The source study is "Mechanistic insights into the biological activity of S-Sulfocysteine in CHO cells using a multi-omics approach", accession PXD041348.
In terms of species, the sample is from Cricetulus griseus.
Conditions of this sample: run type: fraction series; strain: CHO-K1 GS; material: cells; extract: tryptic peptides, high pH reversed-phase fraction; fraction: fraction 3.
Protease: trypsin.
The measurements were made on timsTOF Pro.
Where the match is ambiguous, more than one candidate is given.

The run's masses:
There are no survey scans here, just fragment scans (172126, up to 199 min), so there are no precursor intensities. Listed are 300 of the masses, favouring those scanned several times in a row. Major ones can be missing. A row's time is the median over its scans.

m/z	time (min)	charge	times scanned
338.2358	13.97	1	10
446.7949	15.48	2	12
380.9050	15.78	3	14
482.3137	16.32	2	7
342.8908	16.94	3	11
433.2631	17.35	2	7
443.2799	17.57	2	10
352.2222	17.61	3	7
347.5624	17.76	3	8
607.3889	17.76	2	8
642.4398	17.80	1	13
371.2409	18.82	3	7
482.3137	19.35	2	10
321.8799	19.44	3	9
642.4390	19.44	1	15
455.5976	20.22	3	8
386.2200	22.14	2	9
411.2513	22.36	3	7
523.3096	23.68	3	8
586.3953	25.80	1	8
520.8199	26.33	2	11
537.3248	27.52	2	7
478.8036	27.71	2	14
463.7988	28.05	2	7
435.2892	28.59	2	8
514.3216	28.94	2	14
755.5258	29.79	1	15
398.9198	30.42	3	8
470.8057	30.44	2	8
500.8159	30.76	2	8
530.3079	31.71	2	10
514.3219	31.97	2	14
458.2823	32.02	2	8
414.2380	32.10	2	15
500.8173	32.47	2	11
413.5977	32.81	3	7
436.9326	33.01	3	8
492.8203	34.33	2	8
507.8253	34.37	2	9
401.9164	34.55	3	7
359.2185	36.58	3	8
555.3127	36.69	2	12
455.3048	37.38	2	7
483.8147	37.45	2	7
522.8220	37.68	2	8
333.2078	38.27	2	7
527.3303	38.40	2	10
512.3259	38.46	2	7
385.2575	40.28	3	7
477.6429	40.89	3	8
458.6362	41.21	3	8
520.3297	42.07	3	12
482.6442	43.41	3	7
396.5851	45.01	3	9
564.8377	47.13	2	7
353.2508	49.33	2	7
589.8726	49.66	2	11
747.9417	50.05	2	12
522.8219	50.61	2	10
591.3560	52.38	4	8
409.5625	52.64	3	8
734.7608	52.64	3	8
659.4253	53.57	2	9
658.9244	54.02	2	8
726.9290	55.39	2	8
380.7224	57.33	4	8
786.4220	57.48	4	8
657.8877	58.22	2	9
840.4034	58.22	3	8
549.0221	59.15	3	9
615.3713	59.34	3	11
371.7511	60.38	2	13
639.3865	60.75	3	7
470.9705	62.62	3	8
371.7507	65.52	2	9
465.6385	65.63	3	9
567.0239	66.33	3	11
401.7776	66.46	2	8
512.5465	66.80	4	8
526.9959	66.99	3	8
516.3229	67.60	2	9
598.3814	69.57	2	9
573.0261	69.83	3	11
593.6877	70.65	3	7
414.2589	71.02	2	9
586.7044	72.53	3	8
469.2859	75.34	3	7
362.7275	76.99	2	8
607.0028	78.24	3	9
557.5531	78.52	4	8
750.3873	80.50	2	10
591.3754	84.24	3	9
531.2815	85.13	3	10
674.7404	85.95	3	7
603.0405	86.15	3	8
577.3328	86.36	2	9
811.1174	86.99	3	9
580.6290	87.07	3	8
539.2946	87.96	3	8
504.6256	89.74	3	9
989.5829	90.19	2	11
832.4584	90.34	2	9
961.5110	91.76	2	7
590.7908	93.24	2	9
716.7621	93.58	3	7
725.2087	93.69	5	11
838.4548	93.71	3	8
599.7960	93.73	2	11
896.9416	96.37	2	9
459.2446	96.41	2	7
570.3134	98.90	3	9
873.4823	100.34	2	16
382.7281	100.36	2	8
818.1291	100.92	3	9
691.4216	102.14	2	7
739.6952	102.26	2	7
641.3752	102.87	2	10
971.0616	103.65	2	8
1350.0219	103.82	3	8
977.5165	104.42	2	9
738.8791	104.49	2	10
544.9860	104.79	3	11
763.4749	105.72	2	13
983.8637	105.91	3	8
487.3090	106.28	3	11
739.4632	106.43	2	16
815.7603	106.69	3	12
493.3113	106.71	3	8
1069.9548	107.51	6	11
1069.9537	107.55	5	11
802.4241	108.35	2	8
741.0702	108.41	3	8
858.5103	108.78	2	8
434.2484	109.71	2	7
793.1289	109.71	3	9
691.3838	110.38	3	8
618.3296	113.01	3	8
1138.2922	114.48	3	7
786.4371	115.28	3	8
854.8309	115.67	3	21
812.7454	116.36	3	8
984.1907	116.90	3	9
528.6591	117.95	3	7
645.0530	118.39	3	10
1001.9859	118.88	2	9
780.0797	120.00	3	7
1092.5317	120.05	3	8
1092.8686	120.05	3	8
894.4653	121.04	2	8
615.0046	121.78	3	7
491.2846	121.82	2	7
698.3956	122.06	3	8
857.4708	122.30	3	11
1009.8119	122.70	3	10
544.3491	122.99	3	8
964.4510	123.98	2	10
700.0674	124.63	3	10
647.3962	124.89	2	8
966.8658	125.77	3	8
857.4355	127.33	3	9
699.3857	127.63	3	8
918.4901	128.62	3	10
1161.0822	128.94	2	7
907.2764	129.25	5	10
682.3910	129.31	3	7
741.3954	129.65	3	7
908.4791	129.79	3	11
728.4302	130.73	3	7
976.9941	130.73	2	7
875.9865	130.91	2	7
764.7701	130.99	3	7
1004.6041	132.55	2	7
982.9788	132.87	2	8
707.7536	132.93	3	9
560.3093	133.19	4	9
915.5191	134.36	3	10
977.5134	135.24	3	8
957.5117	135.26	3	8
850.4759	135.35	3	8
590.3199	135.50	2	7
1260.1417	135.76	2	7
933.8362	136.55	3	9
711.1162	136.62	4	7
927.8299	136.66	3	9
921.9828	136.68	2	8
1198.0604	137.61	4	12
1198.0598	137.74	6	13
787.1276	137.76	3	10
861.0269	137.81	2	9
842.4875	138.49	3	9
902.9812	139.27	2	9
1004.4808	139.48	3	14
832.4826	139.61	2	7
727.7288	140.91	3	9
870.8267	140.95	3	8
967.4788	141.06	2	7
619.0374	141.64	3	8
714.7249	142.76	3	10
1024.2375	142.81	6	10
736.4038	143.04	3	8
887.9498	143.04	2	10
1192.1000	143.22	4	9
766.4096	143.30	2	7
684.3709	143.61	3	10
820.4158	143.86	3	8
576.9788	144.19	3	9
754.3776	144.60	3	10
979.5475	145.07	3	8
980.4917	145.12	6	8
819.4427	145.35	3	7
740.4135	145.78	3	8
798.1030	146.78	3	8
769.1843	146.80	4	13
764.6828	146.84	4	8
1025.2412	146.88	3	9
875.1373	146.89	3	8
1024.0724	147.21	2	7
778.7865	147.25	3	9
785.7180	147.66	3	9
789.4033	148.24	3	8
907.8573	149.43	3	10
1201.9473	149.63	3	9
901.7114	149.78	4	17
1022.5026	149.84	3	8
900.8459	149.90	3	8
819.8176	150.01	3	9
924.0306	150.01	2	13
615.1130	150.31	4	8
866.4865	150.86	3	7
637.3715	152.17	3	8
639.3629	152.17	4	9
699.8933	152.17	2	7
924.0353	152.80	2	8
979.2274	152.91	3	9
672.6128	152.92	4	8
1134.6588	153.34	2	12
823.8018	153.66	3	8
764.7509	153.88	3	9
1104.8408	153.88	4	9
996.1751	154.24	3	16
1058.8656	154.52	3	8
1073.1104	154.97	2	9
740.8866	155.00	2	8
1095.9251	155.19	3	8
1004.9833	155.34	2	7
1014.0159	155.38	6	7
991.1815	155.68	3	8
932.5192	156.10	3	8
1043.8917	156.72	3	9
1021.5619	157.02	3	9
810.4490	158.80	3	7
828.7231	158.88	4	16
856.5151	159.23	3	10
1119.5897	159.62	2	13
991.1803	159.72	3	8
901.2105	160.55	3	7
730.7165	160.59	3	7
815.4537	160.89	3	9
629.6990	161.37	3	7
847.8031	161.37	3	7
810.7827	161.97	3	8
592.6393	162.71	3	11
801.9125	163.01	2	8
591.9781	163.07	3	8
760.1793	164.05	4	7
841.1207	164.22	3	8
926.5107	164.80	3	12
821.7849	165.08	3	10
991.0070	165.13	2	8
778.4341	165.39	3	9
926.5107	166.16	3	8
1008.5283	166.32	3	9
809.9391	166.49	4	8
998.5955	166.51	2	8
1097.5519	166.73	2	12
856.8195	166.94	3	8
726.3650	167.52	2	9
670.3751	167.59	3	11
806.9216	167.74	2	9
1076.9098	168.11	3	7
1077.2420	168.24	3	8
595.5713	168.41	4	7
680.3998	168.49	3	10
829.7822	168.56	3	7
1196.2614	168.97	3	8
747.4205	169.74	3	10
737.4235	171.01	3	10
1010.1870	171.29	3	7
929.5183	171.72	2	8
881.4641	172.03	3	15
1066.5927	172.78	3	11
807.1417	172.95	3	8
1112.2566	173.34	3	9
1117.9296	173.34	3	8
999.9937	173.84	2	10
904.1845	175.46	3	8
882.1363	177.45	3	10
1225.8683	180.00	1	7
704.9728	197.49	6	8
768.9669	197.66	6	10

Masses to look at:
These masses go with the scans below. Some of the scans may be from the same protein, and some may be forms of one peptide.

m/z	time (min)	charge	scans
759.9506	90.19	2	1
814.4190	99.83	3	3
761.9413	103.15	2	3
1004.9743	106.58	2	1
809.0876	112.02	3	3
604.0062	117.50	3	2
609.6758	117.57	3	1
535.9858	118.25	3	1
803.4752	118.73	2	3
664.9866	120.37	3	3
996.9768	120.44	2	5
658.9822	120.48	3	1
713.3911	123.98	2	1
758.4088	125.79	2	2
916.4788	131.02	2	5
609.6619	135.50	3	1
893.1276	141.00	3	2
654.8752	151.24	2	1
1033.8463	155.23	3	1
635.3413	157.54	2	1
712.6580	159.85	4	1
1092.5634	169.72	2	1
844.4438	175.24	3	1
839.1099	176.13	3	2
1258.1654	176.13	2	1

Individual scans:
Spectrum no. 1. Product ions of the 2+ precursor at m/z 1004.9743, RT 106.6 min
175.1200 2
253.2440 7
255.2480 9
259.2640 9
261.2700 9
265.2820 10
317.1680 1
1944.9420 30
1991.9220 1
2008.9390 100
Peaks accounted for: 175.1200 -> y1 | 2008.9390 -> parent
Candidate peptides: {"(tmtpro)-GTDIM(ox)YTGTIDC(cam)WR": "tentative"}
Protein: ADP/ATP translocase (Slc25a5, A0A8C2LJ81), if the peptide is right

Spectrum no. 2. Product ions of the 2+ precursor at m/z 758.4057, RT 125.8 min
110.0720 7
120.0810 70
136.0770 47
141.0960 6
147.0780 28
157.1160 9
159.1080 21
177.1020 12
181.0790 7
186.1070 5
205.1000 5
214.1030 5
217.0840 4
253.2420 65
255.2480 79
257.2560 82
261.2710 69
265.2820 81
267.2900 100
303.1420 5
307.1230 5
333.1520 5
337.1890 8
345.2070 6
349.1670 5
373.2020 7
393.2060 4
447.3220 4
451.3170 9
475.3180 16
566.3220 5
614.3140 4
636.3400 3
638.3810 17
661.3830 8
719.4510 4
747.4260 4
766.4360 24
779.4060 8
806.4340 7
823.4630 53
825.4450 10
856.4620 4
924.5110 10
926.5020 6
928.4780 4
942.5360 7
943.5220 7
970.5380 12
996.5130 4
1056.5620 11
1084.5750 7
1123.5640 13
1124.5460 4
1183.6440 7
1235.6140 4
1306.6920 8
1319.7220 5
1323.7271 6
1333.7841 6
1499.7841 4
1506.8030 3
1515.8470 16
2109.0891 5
Peaks accounted for: 120.0810 -> F immonium | 136.0770 -> Y immonium | 147.0780 -> y1 | 447.3220 -> a2 | 475.3180 -> b2 | 638.3810 -> b3 | 766.4360 -> b4 | 806.4340 -> b5-NH3 | 823.4630 -> b5 | 942.5360 -> a6 | 970.5380 -> b6 | 1084.5750 -> b7 | 1183.6440 -> b8
Candidate peptides: {"(tmtpro)-GLYQGFNVSVQ": "firm"}
Protein: ADP/ATP translocase (Slc25a5, A0A8C2LJ81)

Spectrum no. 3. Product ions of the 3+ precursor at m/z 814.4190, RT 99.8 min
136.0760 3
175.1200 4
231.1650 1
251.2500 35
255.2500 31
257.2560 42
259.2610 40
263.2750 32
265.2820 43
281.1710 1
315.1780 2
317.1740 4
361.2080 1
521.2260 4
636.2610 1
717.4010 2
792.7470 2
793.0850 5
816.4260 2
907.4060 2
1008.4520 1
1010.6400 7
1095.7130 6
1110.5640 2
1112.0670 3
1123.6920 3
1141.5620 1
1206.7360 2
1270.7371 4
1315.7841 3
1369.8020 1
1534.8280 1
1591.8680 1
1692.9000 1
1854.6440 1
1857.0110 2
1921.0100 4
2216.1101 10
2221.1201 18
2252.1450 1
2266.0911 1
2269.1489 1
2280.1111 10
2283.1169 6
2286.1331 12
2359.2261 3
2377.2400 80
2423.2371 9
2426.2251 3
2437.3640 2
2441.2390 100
Peaks accounted for: 136.0760 -> Y immonium | 175.1200 -> y1 | 521.2260 -> y3 | 636.2610 -> y4 | 717.4010 -> b7++ | 793.0850 -> parent-CH4SO+++ | 907.4060 -> y7 | 1008.4520 -> y8 | 1123.6920 -> b5 | 1206.7360 -> b6-CH4SO | 1270.7371 -> b6 | 1534.8280 -> b8 | 1591.8680 -> b9 | 1692.9000 -> b10 | 1857.0110 -> b12-CH4SO | 1921.0100 -> b12 | 2441.2390 -> parent
Candidate peptides: {"(tmtpro)-K(tmtpro)GTDIM(ox)YTGTIDC(cam)WR": "good"}
Protein: ADP/ATP translocase (Slc25a5, A0A8C2LJ81)

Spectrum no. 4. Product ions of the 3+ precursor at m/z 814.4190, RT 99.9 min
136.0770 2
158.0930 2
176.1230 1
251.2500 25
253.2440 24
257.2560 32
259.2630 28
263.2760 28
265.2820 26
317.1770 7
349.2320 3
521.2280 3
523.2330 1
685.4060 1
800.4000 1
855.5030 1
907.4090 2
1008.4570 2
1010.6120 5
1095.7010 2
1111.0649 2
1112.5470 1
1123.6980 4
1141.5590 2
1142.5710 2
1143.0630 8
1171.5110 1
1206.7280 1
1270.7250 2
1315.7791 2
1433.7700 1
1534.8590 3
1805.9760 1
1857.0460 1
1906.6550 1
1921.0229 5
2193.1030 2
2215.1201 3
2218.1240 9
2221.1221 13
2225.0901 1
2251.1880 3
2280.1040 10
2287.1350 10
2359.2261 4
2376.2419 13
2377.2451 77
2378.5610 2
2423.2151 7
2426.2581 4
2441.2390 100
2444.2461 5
The same precursor as scan 3 and at about the same time. Recurring here: that scan's b5, b6, b8, b12, y3, y7 and y8.
Peaks accounted for: 136.0770 -> Y immonium | 158.0930 -> y1-NH3 | 521.2280 -> y3 | 907.4090 -> y7 | 1008.4570 -> y8 | 1010.6120 -> b4 | 1095.7010 -> a5 | 1123.6980 -> b5 | 1171.5110 -> y9 | 1206.7280 -> b6-CH4SO | 1270.7250 -> b6 | 1534.8590 -> b8 | 1805.9760 -> b11 | 1921.0229 -> b12 | 2441.2390 -> parent
Candidate peptides: {"(tmtpro)-K(tmtpro)GTDIM(ox)YTGTIDC(cam)WR": "good"}
Protein: ADP/ATP translocase (Slc25a5, A0A8C2LJ81)

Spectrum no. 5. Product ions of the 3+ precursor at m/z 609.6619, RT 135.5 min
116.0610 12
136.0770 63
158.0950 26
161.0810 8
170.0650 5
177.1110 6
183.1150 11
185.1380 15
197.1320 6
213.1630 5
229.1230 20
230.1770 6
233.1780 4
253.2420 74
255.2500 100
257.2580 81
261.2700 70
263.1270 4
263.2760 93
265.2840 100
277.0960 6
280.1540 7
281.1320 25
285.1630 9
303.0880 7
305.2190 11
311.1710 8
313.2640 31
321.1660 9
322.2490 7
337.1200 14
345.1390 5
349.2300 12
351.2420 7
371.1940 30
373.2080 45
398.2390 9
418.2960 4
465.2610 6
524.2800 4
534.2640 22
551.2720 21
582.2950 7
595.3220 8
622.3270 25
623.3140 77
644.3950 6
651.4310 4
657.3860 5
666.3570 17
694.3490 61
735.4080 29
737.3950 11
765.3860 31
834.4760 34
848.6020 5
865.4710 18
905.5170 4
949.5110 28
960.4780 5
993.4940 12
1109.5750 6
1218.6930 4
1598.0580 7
Peaks accounted for: 136.0770 -> Y immonium | 158.0950 -> y1-NH3 | 161.0810 -> y2-NH3++ | 371.1940 -> int(AALD) | 398.2390 -> int(VLAN) | 524.2800 -> a2 | 534.2640 -> b2-H2O | 595.3220 -> a3 | 622.3270 -> y5 | 623.3140 -> b3 | 666.3570 -> a4 | 694.3490 -> b4 | 735.4080 -> y6 | 737.3950 -> a5 | 765.3860 -> b5 | 834.4760 -> y7 | 949.5110 -> y8 | 993.4940 -> b7
Candidate peptides: {"(tmtpro)-C(cam)SAAALDVLANVYR": "firm"}
Protein: Transportin-1 (H671_2g5755, A0A061IFX0)

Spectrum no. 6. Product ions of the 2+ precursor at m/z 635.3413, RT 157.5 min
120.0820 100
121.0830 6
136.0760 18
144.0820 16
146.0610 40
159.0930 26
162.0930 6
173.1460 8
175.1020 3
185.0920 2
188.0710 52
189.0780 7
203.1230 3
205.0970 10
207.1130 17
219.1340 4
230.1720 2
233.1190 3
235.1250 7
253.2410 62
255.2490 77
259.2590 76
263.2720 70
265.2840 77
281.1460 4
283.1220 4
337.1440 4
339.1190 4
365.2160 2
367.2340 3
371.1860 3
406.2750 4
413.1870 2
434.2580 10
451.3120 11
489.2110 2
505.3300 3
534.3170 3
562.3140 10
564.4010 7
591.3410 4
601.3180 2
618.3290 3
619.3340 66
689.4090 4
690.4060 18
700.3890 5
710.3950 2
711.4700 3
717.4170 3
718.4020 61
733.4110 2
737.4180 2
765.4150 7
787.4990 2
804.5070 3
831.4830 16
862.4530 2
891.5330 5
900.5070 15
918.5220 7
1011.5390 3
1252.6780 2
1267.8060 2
Peaks accounted for: 120.0820 -> F immonium | 159.0930 -> W immonium | 205.0970 -> y1 | 434.2580 -> b1 | 534.3170 -> a2 | 562.3140 -> b2 | 591.3410 -> a3 | 601.3180 -> b3-H2O | 619.3340 -> b3 | 690.4060 -> a4 | 700.3890 -> b4-H2O | 718.4020 -> b4 | 831.4830 -> b5 | 900.5070 -> b6-H2O | 918.5220 -> b6
Candidate peptides: {"(tmtpro)-EQGVLSFW": "firm"}
Protein: ADP/ATP translocase (Slc25a5, A0A8C2LJ81)

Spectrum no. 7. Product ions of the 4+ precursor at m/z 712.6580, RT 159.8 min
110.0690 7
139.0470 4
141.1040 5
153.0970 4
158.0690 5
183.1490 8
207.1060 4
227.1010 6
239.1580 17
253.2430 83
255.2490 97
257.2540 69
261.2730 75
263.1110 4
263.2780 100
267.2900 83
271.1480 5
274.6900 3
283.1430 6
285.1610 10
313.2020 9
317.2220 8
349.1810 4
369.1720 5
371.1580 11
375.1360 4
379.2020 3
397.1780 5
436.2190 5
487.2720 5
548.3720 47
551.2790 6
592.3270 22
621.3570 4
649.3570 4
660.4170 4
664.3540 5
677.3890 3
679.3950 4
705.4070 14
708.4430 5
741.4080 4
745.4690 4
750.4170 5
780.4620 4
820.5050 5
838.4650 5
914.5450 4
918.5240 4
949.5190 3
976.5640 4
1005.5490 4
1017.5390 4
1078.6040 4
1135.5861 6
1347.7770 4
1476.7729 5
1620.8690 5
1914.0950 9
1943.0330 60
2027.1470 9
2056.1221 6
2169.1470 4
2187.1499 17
Peaks accounted for: 274.6900 -> y2++ | 548.3720 -> y2 | 592.3270 -> b3 | 677.3890 -> y15+++ | 705.4070 -> b4 | 914.5450 -> y13++ | 1135.5861 -> b8 | 1943.0330 -> b15 | 2056.1221 -> b16 | 2169.1470 -> b17-H2O | 2187.1499 -> b17
Candidate peptides: {"(tmtpro)-SAEILDSDVLDRPLNIMIPK(tmtpro)": "fair"}
Protein: Transportin-1 (H671_2g5755, A0A061IFX0), if the peptide is right

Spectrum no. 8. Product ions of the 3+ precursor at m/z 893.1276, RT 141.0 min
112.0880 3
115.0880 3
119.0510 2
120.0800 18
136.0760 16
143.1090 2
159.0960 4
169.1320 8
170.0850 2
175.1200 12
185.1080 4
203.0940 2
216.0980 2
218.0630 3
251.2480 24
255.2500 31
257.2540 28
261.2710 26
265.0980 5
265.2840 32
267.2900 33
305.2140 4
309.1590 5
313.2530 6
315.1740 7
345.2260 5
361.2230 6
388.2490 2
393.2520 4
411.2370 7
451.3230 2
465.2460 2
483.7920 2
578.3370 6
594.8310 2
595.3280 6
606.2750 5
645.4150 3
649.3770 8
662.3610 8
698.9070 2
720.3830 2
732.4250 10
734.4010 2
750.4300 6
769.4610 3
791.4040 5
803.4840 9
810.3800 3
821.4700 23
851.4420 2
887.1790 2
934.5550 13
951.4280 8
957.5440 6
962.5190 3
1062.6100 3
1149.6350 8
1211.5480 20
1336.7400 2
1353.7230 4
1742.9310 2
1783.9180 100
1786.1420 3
Peaks accounted for: 112.0880 -> R-NH3 immonium | 120.0800 -> F immonium | 136.0760 -> Y immonium | 175.1200 -> y1 | 305.2140 -> whole tag | 578.3370 -> b3 | 606.2750 -> y9++ | 649.3770 -> b4 | 662.3610 -> y5 | 732.4250 -> b5-H2O | 750.4300 -> b5 | 791.4040 -> y6 | 821.4700 -> b6 | 934.5550 -> b7 | 951.4280 -> y7 | 1062.6100 -> b8 | 1149.6350 -> b9 | 1211.5480 -> y9 | 1353.7230 -> b11
Candidate peptides: {"(tmtpro)-SSVATALQSGFLPYC(cam)EPVYQR": "firm"}
Protein: Transportin-1 (H671_2g5755, A0A061IFX0)

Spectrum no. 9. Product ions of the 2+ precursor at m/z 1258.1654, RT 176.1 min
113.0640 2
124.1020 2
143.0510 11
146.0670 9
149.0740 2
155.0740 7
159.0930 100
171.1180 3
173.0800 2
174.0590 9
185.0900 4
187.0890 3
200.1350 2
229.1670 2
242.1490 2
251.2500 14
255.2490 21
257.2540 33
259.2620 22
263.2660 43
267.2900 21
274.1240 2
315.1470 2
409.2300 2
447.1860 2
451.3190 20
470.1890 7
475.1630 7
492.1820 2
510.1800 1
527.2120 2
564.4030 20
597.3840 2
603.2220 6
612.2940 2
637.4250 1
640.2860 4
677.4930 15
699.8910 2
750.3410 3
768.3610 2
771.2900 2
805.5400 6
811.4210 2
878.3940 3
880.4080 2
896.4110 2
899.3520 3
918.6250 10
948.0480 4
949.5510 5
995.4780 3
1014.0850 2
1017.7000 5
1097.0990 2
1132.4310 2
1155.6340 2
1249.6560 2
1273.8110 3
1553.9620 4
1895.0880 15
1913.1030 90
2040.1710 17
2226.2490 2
Peaks accounted for: 159.0930 -> W immonium | 174.0590 -> b1 | 242.1490 -> int(LQ) | 315.1470 -> int(WQ) | 451.3190 -> y1 | 470.1890 -> int(QPDE) | 475.1630 -> b3 | 527.2120 -> int(PDEQG) | 564.4030 -> y2 | 603.2220 -> b4 | 677.4930 -> y3 | 805.5400 -> y4 | 918.6250 -> y5 | 948.0480 -> y14-H2O++ | 1017.7000 -> y6 | 1249.6560 -> parent-NH3++ | 1273.8110 -> y8 | 1895.0880 -> y14-H2O | 1913.1030 -> y14
Candidate peptides: {"(ac)-MDWQPDEQGLQQVLQLLK(tmtpro)": "firm"}
Protein: a variant or close relative of Transportin-1 (H671_2g5755, A0A061IFX0)

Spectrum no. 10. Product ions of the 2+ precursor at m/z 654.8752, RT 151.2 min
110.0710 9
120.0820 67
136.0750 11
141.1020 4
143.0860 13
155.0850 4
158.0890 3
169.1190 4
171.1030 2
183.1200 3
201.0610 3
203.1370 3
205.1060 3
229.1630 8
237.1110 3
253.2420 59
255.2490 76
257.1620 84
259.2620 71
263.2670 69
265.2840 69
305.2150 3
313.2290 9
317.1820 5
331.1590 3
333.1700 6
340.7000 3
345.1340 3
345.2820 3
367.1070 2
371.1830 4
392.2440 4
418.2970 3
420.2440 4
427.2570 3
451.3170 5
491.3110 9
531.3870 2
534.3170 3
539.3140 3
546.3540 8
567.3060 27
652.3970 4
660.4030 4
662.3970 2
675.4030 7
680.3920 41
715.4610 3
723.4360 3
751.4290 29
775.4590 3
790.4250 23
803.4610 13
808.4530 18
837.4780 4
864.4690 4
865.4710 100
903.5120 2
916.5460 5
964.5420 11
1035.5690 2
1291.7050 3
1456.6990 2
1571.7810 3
Peaks accounted for: 120.0820 -> F immonium | 203.1370 -> y2 | 305.2150 -> whole tag | 392.2440 -> a1 | 420.2440 -> b1 | 539.3140 -> a2 | 567.3060 -> b2 | 652.3970 -> a3 | 680.3920 -> b3 | 723.4360 -> a4 | 751.4290 -> b4 | 808.4530 -> b5 | 837.4780 -> a6 | 865.4710 -> b6 | 964.5420 -> b7 | 1035.5690 -> b8
Candidate peptides: {"(tmtpro)-DFLAGGVAAAI": "firm"}
Protein: ADP/ATP translocase (Slc25a5, A0A8C2LJ81)

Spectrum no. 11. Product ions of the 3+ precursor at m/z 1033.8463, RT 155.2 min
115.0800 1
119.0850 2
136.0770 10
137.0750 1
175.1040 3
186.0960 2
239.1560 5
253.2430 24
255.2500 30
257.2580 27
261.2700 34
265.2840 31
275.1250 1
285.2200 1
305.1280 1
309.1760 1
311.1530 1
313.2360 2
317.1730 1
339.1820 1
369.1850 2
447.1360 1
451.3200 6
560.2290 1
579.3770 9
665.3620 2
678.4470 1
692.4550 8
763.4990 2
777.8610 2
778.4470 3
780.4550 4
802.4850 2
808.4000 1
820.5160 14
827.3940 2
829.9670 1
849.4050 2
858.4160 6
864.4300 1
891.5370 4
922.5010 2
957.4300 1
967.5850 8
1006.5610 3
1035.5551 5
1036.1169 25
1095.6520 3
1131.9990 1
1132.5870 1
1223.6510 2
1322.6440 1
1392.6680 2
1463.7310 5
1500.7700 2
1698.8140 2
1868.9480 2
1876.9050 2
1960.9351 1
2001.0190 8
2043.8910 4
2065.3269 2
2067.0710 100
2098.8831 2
Peaks accounted for: 136.0770 -> Y immonium | 451.3200 -> y1 | 579.3770 -> y2 | 665.3620 -> b3 | 692.4550 -> y3 | 763.4990 -> y4 | 778.4470 -> b4 | 820.5160 -> y5 | 891.5370 -> b5 | 967.5850 -> y6 | 1006.5610 -> b6 | 1095.6520 -> y8 | 1698.8140 -> b12-NH3 | 2043.8910 -> b15-H2O
Candidate peptides: {"(tmtpro)-LC(cam)SLLDSEDYNTC(cam)EGAFGALQK(tmtpro)": "firm"}
Protein: Transportin-1 (H671_2g5755, A0A061IFX0)

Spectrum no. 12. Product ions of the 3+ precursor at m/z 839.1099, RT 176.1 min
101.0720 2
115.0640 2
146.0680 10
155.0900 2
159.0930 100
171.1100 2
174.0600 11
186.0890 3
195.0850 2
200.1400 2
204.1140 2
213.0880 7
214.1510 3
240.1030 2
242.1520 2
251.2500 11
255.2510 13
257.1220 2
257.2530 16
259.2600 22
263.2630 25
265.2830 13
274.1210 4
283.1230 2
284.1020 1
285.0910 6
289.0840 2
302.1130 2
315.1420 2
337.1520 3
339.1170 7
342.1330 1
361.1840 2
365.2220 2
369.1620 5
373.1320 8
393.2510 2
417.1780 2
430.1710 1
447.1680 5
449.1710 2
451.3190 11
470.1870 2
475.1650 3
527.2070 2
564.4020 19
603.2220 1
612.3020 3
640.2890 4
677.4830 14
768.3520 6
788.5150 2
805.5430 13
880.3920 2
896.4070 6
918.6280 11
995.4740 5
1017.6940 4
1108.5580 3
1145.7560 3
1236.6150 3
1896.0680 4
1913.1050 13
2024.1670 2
Same neutral mass as scan 9, at another charge and at about the same time. Recurring here: scan 9's b4, y1, y2, y3, y4, y5, y6 and y14.
Peaks accounted for: 101.0720 -> Q immonium | 159.0930 -> W immonium | 174.0600 -> b1 | 213.0880 -> int(PD) | 257.1220 -> int(QQ) | 289.0840 -> b2 | 302.1130 -> int(DW) | 315.1420 -> int(WQ) | 373.1320 -> int(DEQ) | 430.1710 -> int(DWQ) | 447.1680 -> a3 | 451.3190 -> y1 | 470.1870 -> int(QPDE) | 475.1650 -> b3 | 527.2070 -> int(PDEQG) | 564.4020 -> y2 | 603.2220 -> b4 | 640.2890 -> int(PDEQGL) | 677.4830 -> y3 | 788.5150 -> y4-NH3 | 805.5430 -> y4 | 918.6280 -> y5 | 1017.6940 -> y6 | 1145.7560 -> y7 | 1896.0680 -> y14-NH3 | 1913.1050 -> y14
Candidate peptides: {"(ac)-MDWQPDEQGLQQVLQLLK(tmtpro)": "firm"}
Protein: a variant or close relative of Transportin-1 (H671_2g5755, A0A061IFX0)

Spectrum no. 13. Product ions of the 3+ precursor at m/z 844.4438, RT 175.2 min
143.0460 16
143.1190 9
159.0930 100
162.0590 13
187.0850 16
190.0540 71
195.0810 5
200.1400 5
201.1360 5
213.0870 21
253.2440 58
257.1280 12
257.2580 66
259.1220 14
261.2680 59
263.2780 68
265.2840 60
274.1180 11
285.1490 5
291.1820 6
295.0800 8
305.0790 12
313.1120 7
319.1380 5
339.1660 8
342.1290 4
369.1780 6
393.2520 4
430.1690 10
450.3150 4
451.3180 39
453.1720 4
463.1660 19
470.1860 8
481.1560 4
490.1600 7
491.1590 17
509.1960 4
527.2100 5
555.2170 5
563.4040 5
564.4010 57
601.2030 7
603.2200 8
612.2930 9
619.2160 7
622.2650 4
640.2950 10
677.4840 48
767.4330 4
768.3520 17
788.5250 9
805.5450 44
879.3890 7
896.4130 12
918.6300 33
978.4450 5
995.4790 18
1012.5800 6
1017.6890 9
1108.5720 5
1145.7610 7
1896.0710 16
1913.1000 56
Compared with scan 9, this peptide measures about 15.99 Da heavier. The peaks in common include that scan's y1, y2, y3, y4, y5, y6 and y14. Shifted by that mass: scan 9's b1 to 190.0540, b3 to 491.1590, b4 to 619.2160.
Peaks accounted for: 159.0930 -> W immonium | 162.0590 -> a1 | 190.0540 -> b1 | 213.0870 -> int(PD) | 305.0790 -> b2 | 342.1290 -> int(PDE) | 430.1690 -> int(DWQ) | 451.3180 -> y1 | 463.1660 -> a3 | 470.1860 -> int(QPDE) | 491.1590 -> b3 | 527.2100 -> int(PDEQG) | 555.2170 -> b4-CH4SO | 564.4010 -> y2 | 601.2030 -> b4-H2O | 619.2160 -> b4 | 640.2950 -> int(PDEQGL) | 677.4840 -> y3 | 788.5250 -> y4-NH3 | 805.5450 -> y4 | 918.6300 -> y5 | 1012.5800 -> y15-NH3++ | 1017.6890 -> y6 | 1145.7610 -> y7 | 1896.0710 -> y14-NH3 | 1913.1000 -> y14
Candidate peptides: {"(ac)-M(ox)DWQPDEQGLQQVLQLLK(tmtpro)": "firm"}
Protein: a variant or close relative of Transportin-1 (H671_2g5755, A0A061IFX0)

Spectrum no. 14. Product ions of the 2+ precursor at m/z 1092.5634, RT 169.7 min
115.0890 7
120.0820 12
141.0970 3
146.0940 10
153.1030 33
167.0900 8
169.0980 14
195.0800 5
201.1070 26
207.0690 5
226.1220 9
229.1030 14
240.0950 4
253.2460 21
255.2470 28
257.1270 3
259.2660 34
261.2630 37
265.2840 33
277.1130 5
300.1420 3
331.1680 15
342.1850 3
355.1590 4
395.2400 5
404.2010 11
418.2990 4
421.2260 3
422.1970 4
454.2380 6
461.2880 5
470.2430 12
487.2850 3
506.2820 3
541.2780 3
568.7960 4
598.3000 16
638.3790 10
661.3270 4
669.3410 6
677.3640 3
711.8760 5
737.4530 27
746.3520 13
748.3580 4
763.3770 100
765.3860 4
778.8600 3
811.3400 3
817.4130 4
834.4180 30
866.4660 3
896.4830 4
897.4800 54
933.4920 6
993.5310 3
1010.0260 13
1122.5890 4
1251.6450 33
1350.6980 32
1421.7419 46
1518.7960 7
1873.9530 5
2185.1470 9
Peaks accounted for: 120.0820 -> F immonium | 169.0980 -> int(AP) | 277.1130 -> y2-NH3 | 342.1850 -> int(PML) | 355.1590 -> int(PQE) | 418.2990 -> b1 | 422.1970 -> y3 | 470.2430 -> int(PMLQ) | 598.3000 -> int(PMLQQ) | 638.3790 -> b3 | 737.4530 -> b4 | 746.3520 -> y6-NH3 | 763.3770 -> y6 | 834.4180 -> y7 | 897.4800 -> b5 | 933.4920 -> y8 | 1122.5890 -> b7 | 1251.6450 -> b8 | 1350.6980 -> b9 | 1421.7419 -> b10 | 1518.7960 -> b11 | 1873.9530 -> b14-NH3
Candidate peptides: {"(tmtpro)-LGYVC(cam)PQEVAPMLQQF": "firm"}
Protein: Transportin-1 (H671_2g5755, A0A061IFX0)

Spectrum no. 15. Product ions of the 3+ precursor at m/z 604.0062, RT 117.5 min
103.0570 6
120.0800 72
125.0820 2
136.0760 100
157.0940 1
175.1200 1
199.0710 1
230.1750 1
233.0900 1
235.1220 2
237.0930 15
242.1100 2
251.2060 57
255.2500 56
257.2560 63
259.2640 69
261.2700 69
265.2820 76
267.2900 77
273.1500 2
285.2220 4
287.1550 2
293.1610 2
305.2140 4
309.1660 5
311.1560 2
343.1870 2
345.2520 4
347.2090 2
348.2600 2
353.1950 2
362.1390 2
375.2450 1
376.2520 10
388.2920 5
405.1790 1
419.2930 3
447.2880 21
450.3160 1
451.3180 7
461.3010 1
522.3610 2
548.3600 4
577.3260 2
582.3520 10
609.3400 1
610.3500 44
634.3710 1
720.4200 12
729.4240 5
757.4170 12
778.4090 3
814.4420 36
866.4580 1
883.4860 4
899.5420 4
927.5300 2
Peaks accounted for: 120.0800 -> F immonium | 136.0760 -> Y immonium | 305.2140 -> whole tag | 348.2600 -> a1 | 376.2520 -> b1 | 419.2930 -> a2 | 447.2880 -> b2 | 451.3180 -> y1 | 522.3610 -> y2 | 582.3520 -> a3 | 610.3500 -> b3 | 720.4200 -> y4 | 729.4240 -> a4 | 757.4170 -> b4 | 814.4420 -> b5 | 866.4580 -> y5-NH3 | 883.4860 -> y5 | 927.5300 -> b6
Candidate peptides: {"(tmtpro)-AAYFGIYN(-nh3)TAK(tmtpro)": "fair"}
Protein: a variant or close relative of ADP/ATP translocase (Slc25a5, A0A8C2LJ81), if the peptide is right

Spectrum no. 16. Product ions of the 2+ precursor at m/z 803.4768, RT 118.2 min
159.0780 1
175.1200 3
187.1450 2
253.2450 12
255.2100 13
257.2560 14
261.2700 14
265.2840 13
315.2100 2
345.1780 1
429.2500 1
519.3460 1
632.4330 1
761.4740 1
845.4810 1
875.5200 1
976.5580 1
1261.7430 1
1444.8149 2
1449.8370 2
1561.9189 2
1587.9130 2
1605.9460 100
Peaks accounted for: 175.1200 -> y1 | 429.2500 -> y4-NH3 | 519.3460 -> b2 | 632.4330 -> b3 | 761.4740 -> b4 | 845.4810 -> y8 | 875.5200 -> b5 | 976.5580 -> b6 | 1261.7430 -> b9 | 1605.9460 -> parent
Candidate peptides: {"(tmtpro)-TLLENTAITIGR": "good"}
Protein: Transportin-1 (H671_2g5755, A0A061IFX0)

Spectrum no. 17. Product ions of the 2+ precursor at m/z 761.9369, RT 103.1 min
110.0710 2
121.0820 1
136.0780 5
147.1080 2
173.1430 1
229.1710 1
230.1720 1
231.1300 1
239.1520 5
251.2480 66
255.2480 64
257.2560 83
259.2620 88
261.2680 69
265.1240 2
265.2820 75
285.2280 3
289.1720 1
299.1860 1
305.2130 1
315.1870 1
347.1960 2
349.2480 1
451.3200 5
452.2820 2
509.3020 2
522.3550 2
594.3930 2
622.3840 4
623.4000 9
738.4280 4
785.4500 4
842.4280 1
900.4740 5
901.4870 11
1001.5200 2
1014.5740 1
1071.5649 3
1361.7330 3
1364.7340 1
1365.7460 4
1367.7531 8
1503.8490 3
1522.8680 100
Peaks accounted for: 305.2130 -> whole tag | 451.3200 -> y1 | 452.2820 -> b1 | 509.3020 -> b2 | 522.3550 -> y2 | 594.3930 -> a3 | 622.3840 -> b3 | 623.4000 -> y3 | 738.4280 -> y4 | 785.4500 -> b4 | 900.4740 -> b5 | 901.4870 -> y5 | 1001.5200 -> b6 | 1014.5740 -> y6 | 1522.8680 -> parent
Candidate peptides: {"(tmtpro)-FGIYDTAK(tmtpro)": "good"}
Protein: ADP/ATP translocase (Slc25a5, A0A8C2LJ81)

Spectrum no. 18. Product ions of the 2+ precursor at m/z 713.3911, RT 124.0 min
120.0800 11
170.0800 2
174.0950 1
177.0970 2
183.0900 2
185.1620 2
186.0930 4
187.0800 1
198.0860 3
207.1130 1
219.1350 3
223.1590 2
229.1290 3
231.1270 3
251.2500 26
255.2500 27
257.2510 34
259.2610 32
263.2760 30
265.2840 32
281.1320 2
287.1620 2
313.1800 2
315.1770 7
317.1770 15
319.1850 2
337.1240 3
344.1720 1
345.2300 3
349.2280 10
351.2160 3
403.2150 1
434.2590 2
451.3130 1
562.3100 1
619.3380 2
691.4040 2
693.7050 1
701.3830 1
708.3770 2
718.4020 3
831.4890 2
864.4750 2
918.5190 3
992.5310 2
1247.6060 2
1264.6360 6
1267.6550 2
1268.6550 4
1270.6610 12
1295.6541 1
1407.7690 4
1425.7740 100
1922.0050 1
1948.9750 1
Relative to scan 6, this peptide measures about 156.10 Da heavier. The peaks in common include scan 6's b1, b2, b3, b4, b5 and b6.
Peaks accounted for: 120.0800 -> F immonium | 344.1720 -> y2-NH3 | 434.2590 -> b1 | 562.3100 -> b2 | 619.3380 -> b3 | 701.3830 -> b4-NH3 | 708.3770 -> y5 | 718.4020 -> b4 | 831.4890 -> b5 | 864.4750 -> y7 | 918.5190 -> b6 | 992.5310 -> y8 | 1425.7740 -> parent
Candidate peptides: {"(tmtpro)-EQGVLSFWR": "good"}
Protein: ADP/ATP translocase (Slc25a5, A0A8C2LJ81)

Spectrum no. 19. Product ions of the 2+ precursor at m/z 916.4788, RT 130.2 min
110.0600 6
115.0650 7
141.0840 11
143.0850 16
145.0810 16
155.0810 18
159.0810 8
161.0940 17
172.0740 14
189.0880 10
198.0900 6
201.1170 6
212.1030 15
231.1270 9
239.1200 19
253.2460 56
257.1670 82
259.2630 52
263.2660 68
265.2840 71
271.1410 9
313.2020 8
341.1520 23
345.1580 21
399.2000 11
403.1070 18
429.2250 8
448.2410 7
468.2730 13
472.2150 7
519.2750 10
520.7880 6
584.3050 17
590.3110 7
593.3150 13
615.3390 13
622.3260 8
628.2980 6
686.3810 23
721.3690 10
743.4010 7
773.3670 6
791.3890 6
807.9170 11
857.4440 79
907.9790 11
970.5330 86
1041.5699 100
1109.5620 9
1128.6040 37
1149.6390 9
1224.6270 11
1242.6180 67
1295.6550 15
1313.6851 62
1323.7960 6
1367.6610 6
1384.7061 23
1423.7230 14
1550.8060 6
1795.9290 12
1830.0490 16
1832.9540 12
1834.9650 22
Peaks accounted for: 271.1410 -> int(AAGA) | 448.2410 -> y5 | 468.2730 -> b1 | 519.2750 -> y6 | 590.3110 -> y7 | 615.3390 -> b2 | 686.3810 -> b3 | 743.4010 -> b4 | 773.3670 -> y10-H2O | 791.3890 -> y10 | 857.4440 -> b5 | 907.9790 -> parent-NH3++ | 970.5330 -> b6 | 1041.5699 -> b7 | 1128.6040 -> b8 | 1224.6270 -> b10-H2O | 1295.6550 -> b11-H2O | 1313.6851 -> b11 | 1384.7061 -> b12 | 1423.7230 -> b13-H2O
Candidate peptides: {"(tmtpro)-YFAGNLASGGAAGATSL": "firm"}
Protein: ADP/ATP translocase (Slc25a5, A0A8C2LJ81)

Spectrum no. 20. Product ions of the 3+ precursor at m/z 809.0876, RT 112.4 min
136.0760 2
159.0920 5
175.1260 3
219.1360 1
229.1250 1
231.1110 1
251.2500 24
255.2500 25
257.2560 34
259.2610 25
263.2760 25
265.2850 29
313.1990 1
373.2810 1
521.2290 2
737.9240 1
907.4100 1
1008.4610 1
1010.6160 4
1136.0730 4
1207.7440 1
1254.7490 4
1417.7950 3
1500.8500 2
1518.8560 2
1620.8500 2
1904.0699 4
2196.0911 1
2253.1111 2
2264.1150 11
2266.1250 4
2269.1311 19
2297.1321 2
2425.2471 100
Compared with scan 3, the neutral mass is about 15.99 Da lighter. The peaks in common include scan 3's y3, y7 and y8. Moved by the same mass: that scan's b6 to 1254.7490, b8 to 1518.8560.
Peaks accounted for: 136.0760 -> Y immonium | 159.0920 -> W immonium | 521.2290 -> y3 | 907.4100 -> y7 | 1008.4610 -> y8 | 1010.6160 -> b4 | 1254.7490 -> b6 | 1417.7950 -> b7 | 1500.8500 -> b8-H2O | 1518.8560 -> b8 | 2425.2471 -> parent
Candidate peptides: {"(tmtpro)-K(tmtpro)GTDIMYTGTIDC(cam)WR": "good"}
Protein: ADP/ATP translocase (Slc25a5, A0A8C2LJ81)

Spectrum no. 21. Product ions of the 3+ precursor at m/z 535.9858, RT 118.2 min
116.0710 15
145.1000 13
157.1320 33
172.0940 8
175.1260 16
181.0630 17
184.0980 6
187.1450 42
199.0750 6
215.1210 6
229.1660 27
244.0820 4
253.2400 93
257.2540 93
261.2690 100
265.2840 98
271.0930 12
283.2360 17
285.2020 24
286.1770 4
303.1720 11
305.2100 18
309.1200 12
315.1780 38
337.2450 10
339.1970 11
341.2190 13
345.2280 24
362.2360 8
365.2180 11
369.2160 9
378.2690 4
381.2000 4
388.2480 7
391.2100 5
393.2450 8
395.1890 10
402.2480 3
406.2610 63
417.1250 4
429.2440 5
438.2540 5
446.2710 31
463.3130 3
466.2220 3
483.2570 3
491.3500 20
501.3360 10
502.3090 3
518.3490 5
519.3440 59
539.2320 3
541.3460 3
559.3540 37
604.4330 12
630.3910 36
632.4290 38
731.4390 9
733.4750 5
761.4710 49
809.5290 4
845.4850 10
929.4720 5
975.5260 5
Same neutral mass as scan 16, in a different charge state and at about the same time. The peaks in common include scan 16's b2, b3, b4 and y8.
Peaks accounted for: 286.1770 -> int(TAI) | 378.2690 -> a1 | 406.2610 -> b1 | 429.2440 -> y4-NH3 | 446.2710 -> y4 | 491.3500 -> a2 | 501.3360 -> b2-H2O | 519.3440 -> b2 | 541.3460 -> y5-H2O | 559.3540 -> y5 | 604.4330 -> a3 | 630.3910 -> y6 | 632.4290 -> b3 | 731.4390 -> y7 | 733.4750 -> a4 | 761.4710 -> b4 | 845.4850 -> y8
Candidate peptides: {"(tmtpro)-TLLENTAITIGR": "firm"}
Protein: Transportin-1 (H671_2g5755, A0A061IFX0)

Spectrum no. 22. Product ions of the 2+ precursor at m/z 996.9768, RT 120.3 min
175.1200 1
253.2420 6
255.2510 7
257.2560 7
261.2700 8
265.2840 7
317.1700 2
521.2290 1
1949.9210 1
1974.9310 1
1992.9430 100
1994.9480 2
Peaks accounted for: 175.1200 -> y1 | 521.2290 -> y3 | 1992.9430 -> parent
Candidate peptides: {"(tmtpro)-GTDIMYTGTIDC(cam)WR": "tentative"}
Protein: ADP/ATP translocase (Slc25a5, A0A8C2LJ81), if the peptide is right

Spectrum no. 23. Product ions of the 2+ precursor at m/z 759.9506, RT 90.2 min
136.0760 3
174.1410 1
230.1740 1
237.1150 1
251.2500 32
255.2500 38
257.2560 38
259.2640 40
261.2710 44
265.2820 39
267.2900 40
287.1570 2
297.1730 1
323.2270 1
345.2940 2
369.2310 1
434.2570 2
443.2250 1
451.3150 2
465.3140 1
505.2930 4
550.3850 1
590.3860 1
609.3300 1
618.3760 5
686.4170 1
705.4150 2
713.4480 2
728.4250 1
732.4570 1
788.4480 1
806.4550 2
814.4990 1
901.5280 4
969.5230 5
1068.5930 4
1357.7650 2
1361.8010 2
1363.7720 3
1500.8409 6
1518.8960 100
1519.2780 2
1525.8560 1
Peaks accounted for: 136.0760 -> Y immonium | 434.2570 -> b1 | 451.3150 -> y1 | 505.2930 -> b2 | 550.3850 -> y2 | 590.3860 -> a3 | 618.3760 -> b3 | 705.4150 -> b4 | 713.4480 -> y3 | 788.4480 -> b5-H2O | 806.4550 -> b5 | 814.4990 -> y4 | 901.5280 -> y5 | 969.5230 -> b6 | 1068.5930 -> b7 | 1518.8960 -> parent
Candidate peptides: {"(tmtpro)-EAISTYVK(tmtpro)": "good"}
Protein: Protein SCO1 homolog, mitochondrial isoform X2 (LOC100770124, A0A3L7GMK4)

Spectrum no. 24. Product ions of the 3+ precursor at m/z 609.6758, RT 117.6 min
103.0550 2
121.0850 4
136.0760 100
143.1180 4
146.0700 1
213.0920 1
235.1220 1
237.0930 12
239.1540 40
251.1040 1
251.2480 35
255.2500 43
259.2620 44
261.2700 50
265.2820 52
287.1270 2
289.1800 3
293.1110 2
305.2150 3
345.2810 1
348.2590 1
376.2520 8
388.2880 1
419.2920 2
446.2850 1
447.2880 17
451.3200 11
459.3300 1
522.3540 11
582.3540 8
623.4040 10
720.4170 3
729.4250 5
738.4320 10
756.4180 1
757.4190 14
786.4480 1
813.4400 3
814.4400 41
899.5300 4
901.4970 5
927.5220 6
Peaks accounted for: 136.0760 -> Y immonium | 305.2150 -> whole tag | 348.2590 -> a1 | 376.2520 -> b1 | 419.2920 -> a2 | 447.2880 -> b2 | 451.3200 -> y1 | 522.3540 -> y2 | 582.3540 -> a3 | 623.4040 -> y3 | 720.4170 -> y4-NH3 | 729.4250 -> a4 | 757.4190 -> b4 | 786.4480 -> a5 | 814.4400 -> b5 | 899.5300 -> a6 | 927.5220 -> b6
Candidate peptides: {"(tmtpro)-AAYFGIYNTAK(tmtpro)": "good"}
Protein: a variant or close relative of ADP/ATP translocase (Slc25a5, A0A8C2LJ81)

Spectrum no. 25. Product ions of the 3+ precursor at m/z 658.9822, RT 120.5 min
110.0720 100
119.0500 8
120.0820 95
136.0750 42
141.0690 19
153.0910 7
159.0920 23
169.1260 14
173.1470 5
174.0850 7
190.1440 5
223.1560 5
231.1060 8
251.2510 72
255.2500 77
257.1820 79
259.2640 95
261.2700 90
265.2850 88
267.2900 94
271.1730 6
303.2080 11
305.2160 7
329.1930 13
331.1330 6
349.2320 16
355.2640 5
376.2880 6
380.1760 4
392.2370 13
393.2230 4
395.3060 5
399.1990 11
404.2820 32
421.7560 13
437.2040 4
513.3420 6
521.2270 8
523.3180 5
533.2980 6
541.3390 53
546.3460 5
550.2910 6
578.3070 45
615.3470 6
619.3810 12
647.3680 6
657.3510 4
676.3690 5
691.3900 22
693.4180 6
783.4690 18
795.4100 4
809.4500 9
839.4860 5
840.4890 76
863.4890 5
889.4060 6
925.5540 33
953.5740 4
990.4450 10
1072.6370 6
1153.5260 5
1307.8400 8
Peaks accounted for: 136.0750 -> Y immonium | 159.0920 -> W immonium | 305.2160 -> whole tag | 521.2270 -> y3 | 578.3070 -> b3 | 691.3900 -> b4 | 889.4060 -> y7 | 990.4450 -> y8 | 1153.5260 -> y9
Candidate peptides: {"(tmtpro)-GTDIMYTGT(-h2o)IDC(cam)WR": "speculative", "(tmtpro)-GTDIMYTGTID(-h2o)C(cam)WR": "speculative", "(tmtpro)-GTDIMYT(-h2o)GTIDC(cam)WR": "speculative"}
Protein: ADP/ATP translocase (Slc25a5, A0A8C2LJ81), if the peptide is right

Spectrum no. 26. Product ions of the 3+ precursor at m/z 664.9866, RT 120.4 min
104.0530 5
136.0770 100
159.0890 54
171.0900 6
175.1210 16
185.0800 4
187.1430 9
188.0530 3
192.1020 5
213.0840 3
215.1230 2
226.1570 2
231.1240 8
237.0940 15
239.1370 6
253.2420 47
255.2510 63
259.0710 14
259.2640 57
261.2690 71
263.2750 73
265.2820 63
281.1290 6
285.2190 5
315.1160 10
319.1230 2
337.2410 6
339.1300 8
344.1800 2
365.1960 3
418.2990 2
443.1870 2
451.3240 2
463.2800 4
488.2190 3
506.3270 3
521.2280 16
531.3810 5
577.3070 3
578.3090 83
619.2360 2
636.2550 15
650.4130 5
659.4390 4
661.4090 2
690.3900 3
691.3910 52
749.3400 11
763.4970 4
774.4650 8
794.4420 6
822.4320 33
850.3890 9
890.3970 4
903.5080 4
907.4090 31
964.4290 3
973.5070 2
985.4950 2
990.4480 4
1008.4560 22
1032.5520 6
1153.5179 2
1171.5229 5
Against scan 20, the neutral mass is about 432.30 Da lighter. Recurring here: scan 20's y3, y7 and y8. Moved by the same mass: that scan's b4 to 578.3090 (b3 here), b6 to 822.4320 (b5 here), b7 to 985.4950 (b6 here).
Peaks accounted for: 104.0530 -> M immonium | 136.0770 -> Y immonium | 159.0890 -> W immonium | 175.1210 -> y1 | 463.2800 -> b2 | 521.2280 -> y3 | 578.3090 -> b3 | 619.2360 -> y4-NH3 | 636.2550 -> y4 | 691.3910 -> b4 | 749.3400 -> y5 | 794.4420 -> a5 | 822.4320 -> b5 | 850.3890 -> y6 | 907.4090 -> y7 | 985.4950 -> b6 | 990.4480 -> y8-H2O | 1008.4560 -> y8 | 1153.5179 -> y9-H2O | 1171.5229 -> y9
Candidate peptides: {"(tmtpro)-GTDIMYTGTIDC(cam)WR": "firm"}
Protein: ADP/ATP translocase (Slc25a5, A0A8C2LJ81)

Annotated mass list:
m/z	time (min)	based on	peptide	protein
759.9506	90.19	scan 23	(tmtpro)-EAISTYVK(tmtpro)	Protein SCO1 homolog, mitochondrial isoform X2 (A0A3L7GMK4)
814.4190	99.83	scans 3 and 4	(tmtpro)-K(tmtpro)GTDIM(ox)YTGTIDC(cam)WR	Slc25a5
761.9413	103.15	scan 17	(tmtpro)-FGIYDTAK(tmtpro)	Slc25a5
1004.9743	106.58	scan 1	(tmtpro)-GTDIM(ox)YTGTIDC(cam)WR (uncertain)	Slc25a5, if the peptide is right
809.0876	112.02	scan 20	(tmtpro)-K(tmtpro)GTDIMYTGTIDC(cam)WR	Slc25a5
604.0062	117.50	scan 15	(tmtpro)-AAYFGIYN(-nh3)TAK(tmtpro) (uncertain)	a variant or close relative of Slc25a5, if the peptide is right
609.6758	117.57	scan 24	(tmtpro)-AAYFGIYNTAK(tmtpro)	a variant or close relative of Slc25a5
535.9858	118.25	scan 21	(tmtpro)-TLLENTAITIGR	Transportin-1 (A0A061IFX0)
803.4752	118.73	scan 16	(tmtpro)-TLLENTAITIGR	Transportin-1 (A0A061IFX0)
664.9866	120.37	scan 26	(tmtpro)-GTDIMYTGTIDC(cam)WR	Slc25a5
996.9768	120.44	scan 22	(tmtpro)-GTDIMYTGTIDC(cam)WR (uncertain)	Slc25a5, if the peptide is right
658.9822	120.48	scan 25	(tmtpro)-GTDIMYTGT(-h2o)IDC(cam)WR (only a guess)	Slc25a5, if the peptide is right
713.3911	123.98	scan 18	(tmtpro)-EQGVLSFWR	Slc25a5
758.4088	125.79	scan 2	(tmtpro)-GLYQGFNVSVQ	Slc25a5
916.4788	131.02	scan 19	(tmtpro)-YFAGNLASGGAAGATSL	Slc25a5
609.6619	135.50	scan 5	(tmtpro)-C(cam)SAAALDVLANVYR	Transportin-1 (A0A061IFX0)
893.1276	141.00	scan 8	(tmtpro)-SSVATALQSGFLPYC(cam)EPVYQR	Transportin-1 (A0A061IFX0)
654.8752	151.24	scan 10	(tmtpro)-DFLAGGVAAAI	Slc25a5
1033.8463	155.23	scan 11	(tmtpro)-LC(cam)SLLDSEDYNTC(cam)EGAFGALQK(tmtpro)	Transportin-1 (A0A061IFX0)
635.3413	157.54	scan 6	(tmtpro)-EQGVLSFW	Slc25a5
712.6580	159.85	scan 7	(tmtpro)-SAEILDSDVLDRPLNIMIPK(tmtpro) (uncertain)	Transportin-1 (A0A061IFX0), if the peptide is right
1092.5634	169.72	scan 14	(tmtpro)-LGYVC(cam)PQEVAPMLQQF	Transportin-1 (A0A061IFX0)
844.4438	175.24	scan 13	(ac)-M(ox)DWQPDEQGLQQVLQLLK(tmtpro)	a variant or close relative of Transportin-1 (A0A061IFX0)
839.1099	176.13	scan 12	(ac)-MDWQPDEQGLQQVLQLLK(tmtpro)	a variant or close relative of Transportin-1 (A0A061IFX0)
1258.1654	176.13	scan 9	(ac)-MDWQPDEQGLQQVLQLLK(tmtpro)	a variant or close relative of Transportin-1 (A0A061IFX0)

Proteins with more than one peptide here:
- Scans 2, 3, 4, 6, 10, 17, 18, 19, 20, 24 and 26: 9 peptides of ADP/ATP translocase (Slc25a5, A0A8C2LJ81) or of its close relatives. Scans 1, 15, 22 and 25 may belong here too.
- Scans 5, 8, 9, 11, 12, 13, 14, 16 and 21: 6 peptides of Transportin-1 (H671_2g5755, A0A061IFX0) or of its close relatives. Scan 7 may belong here too.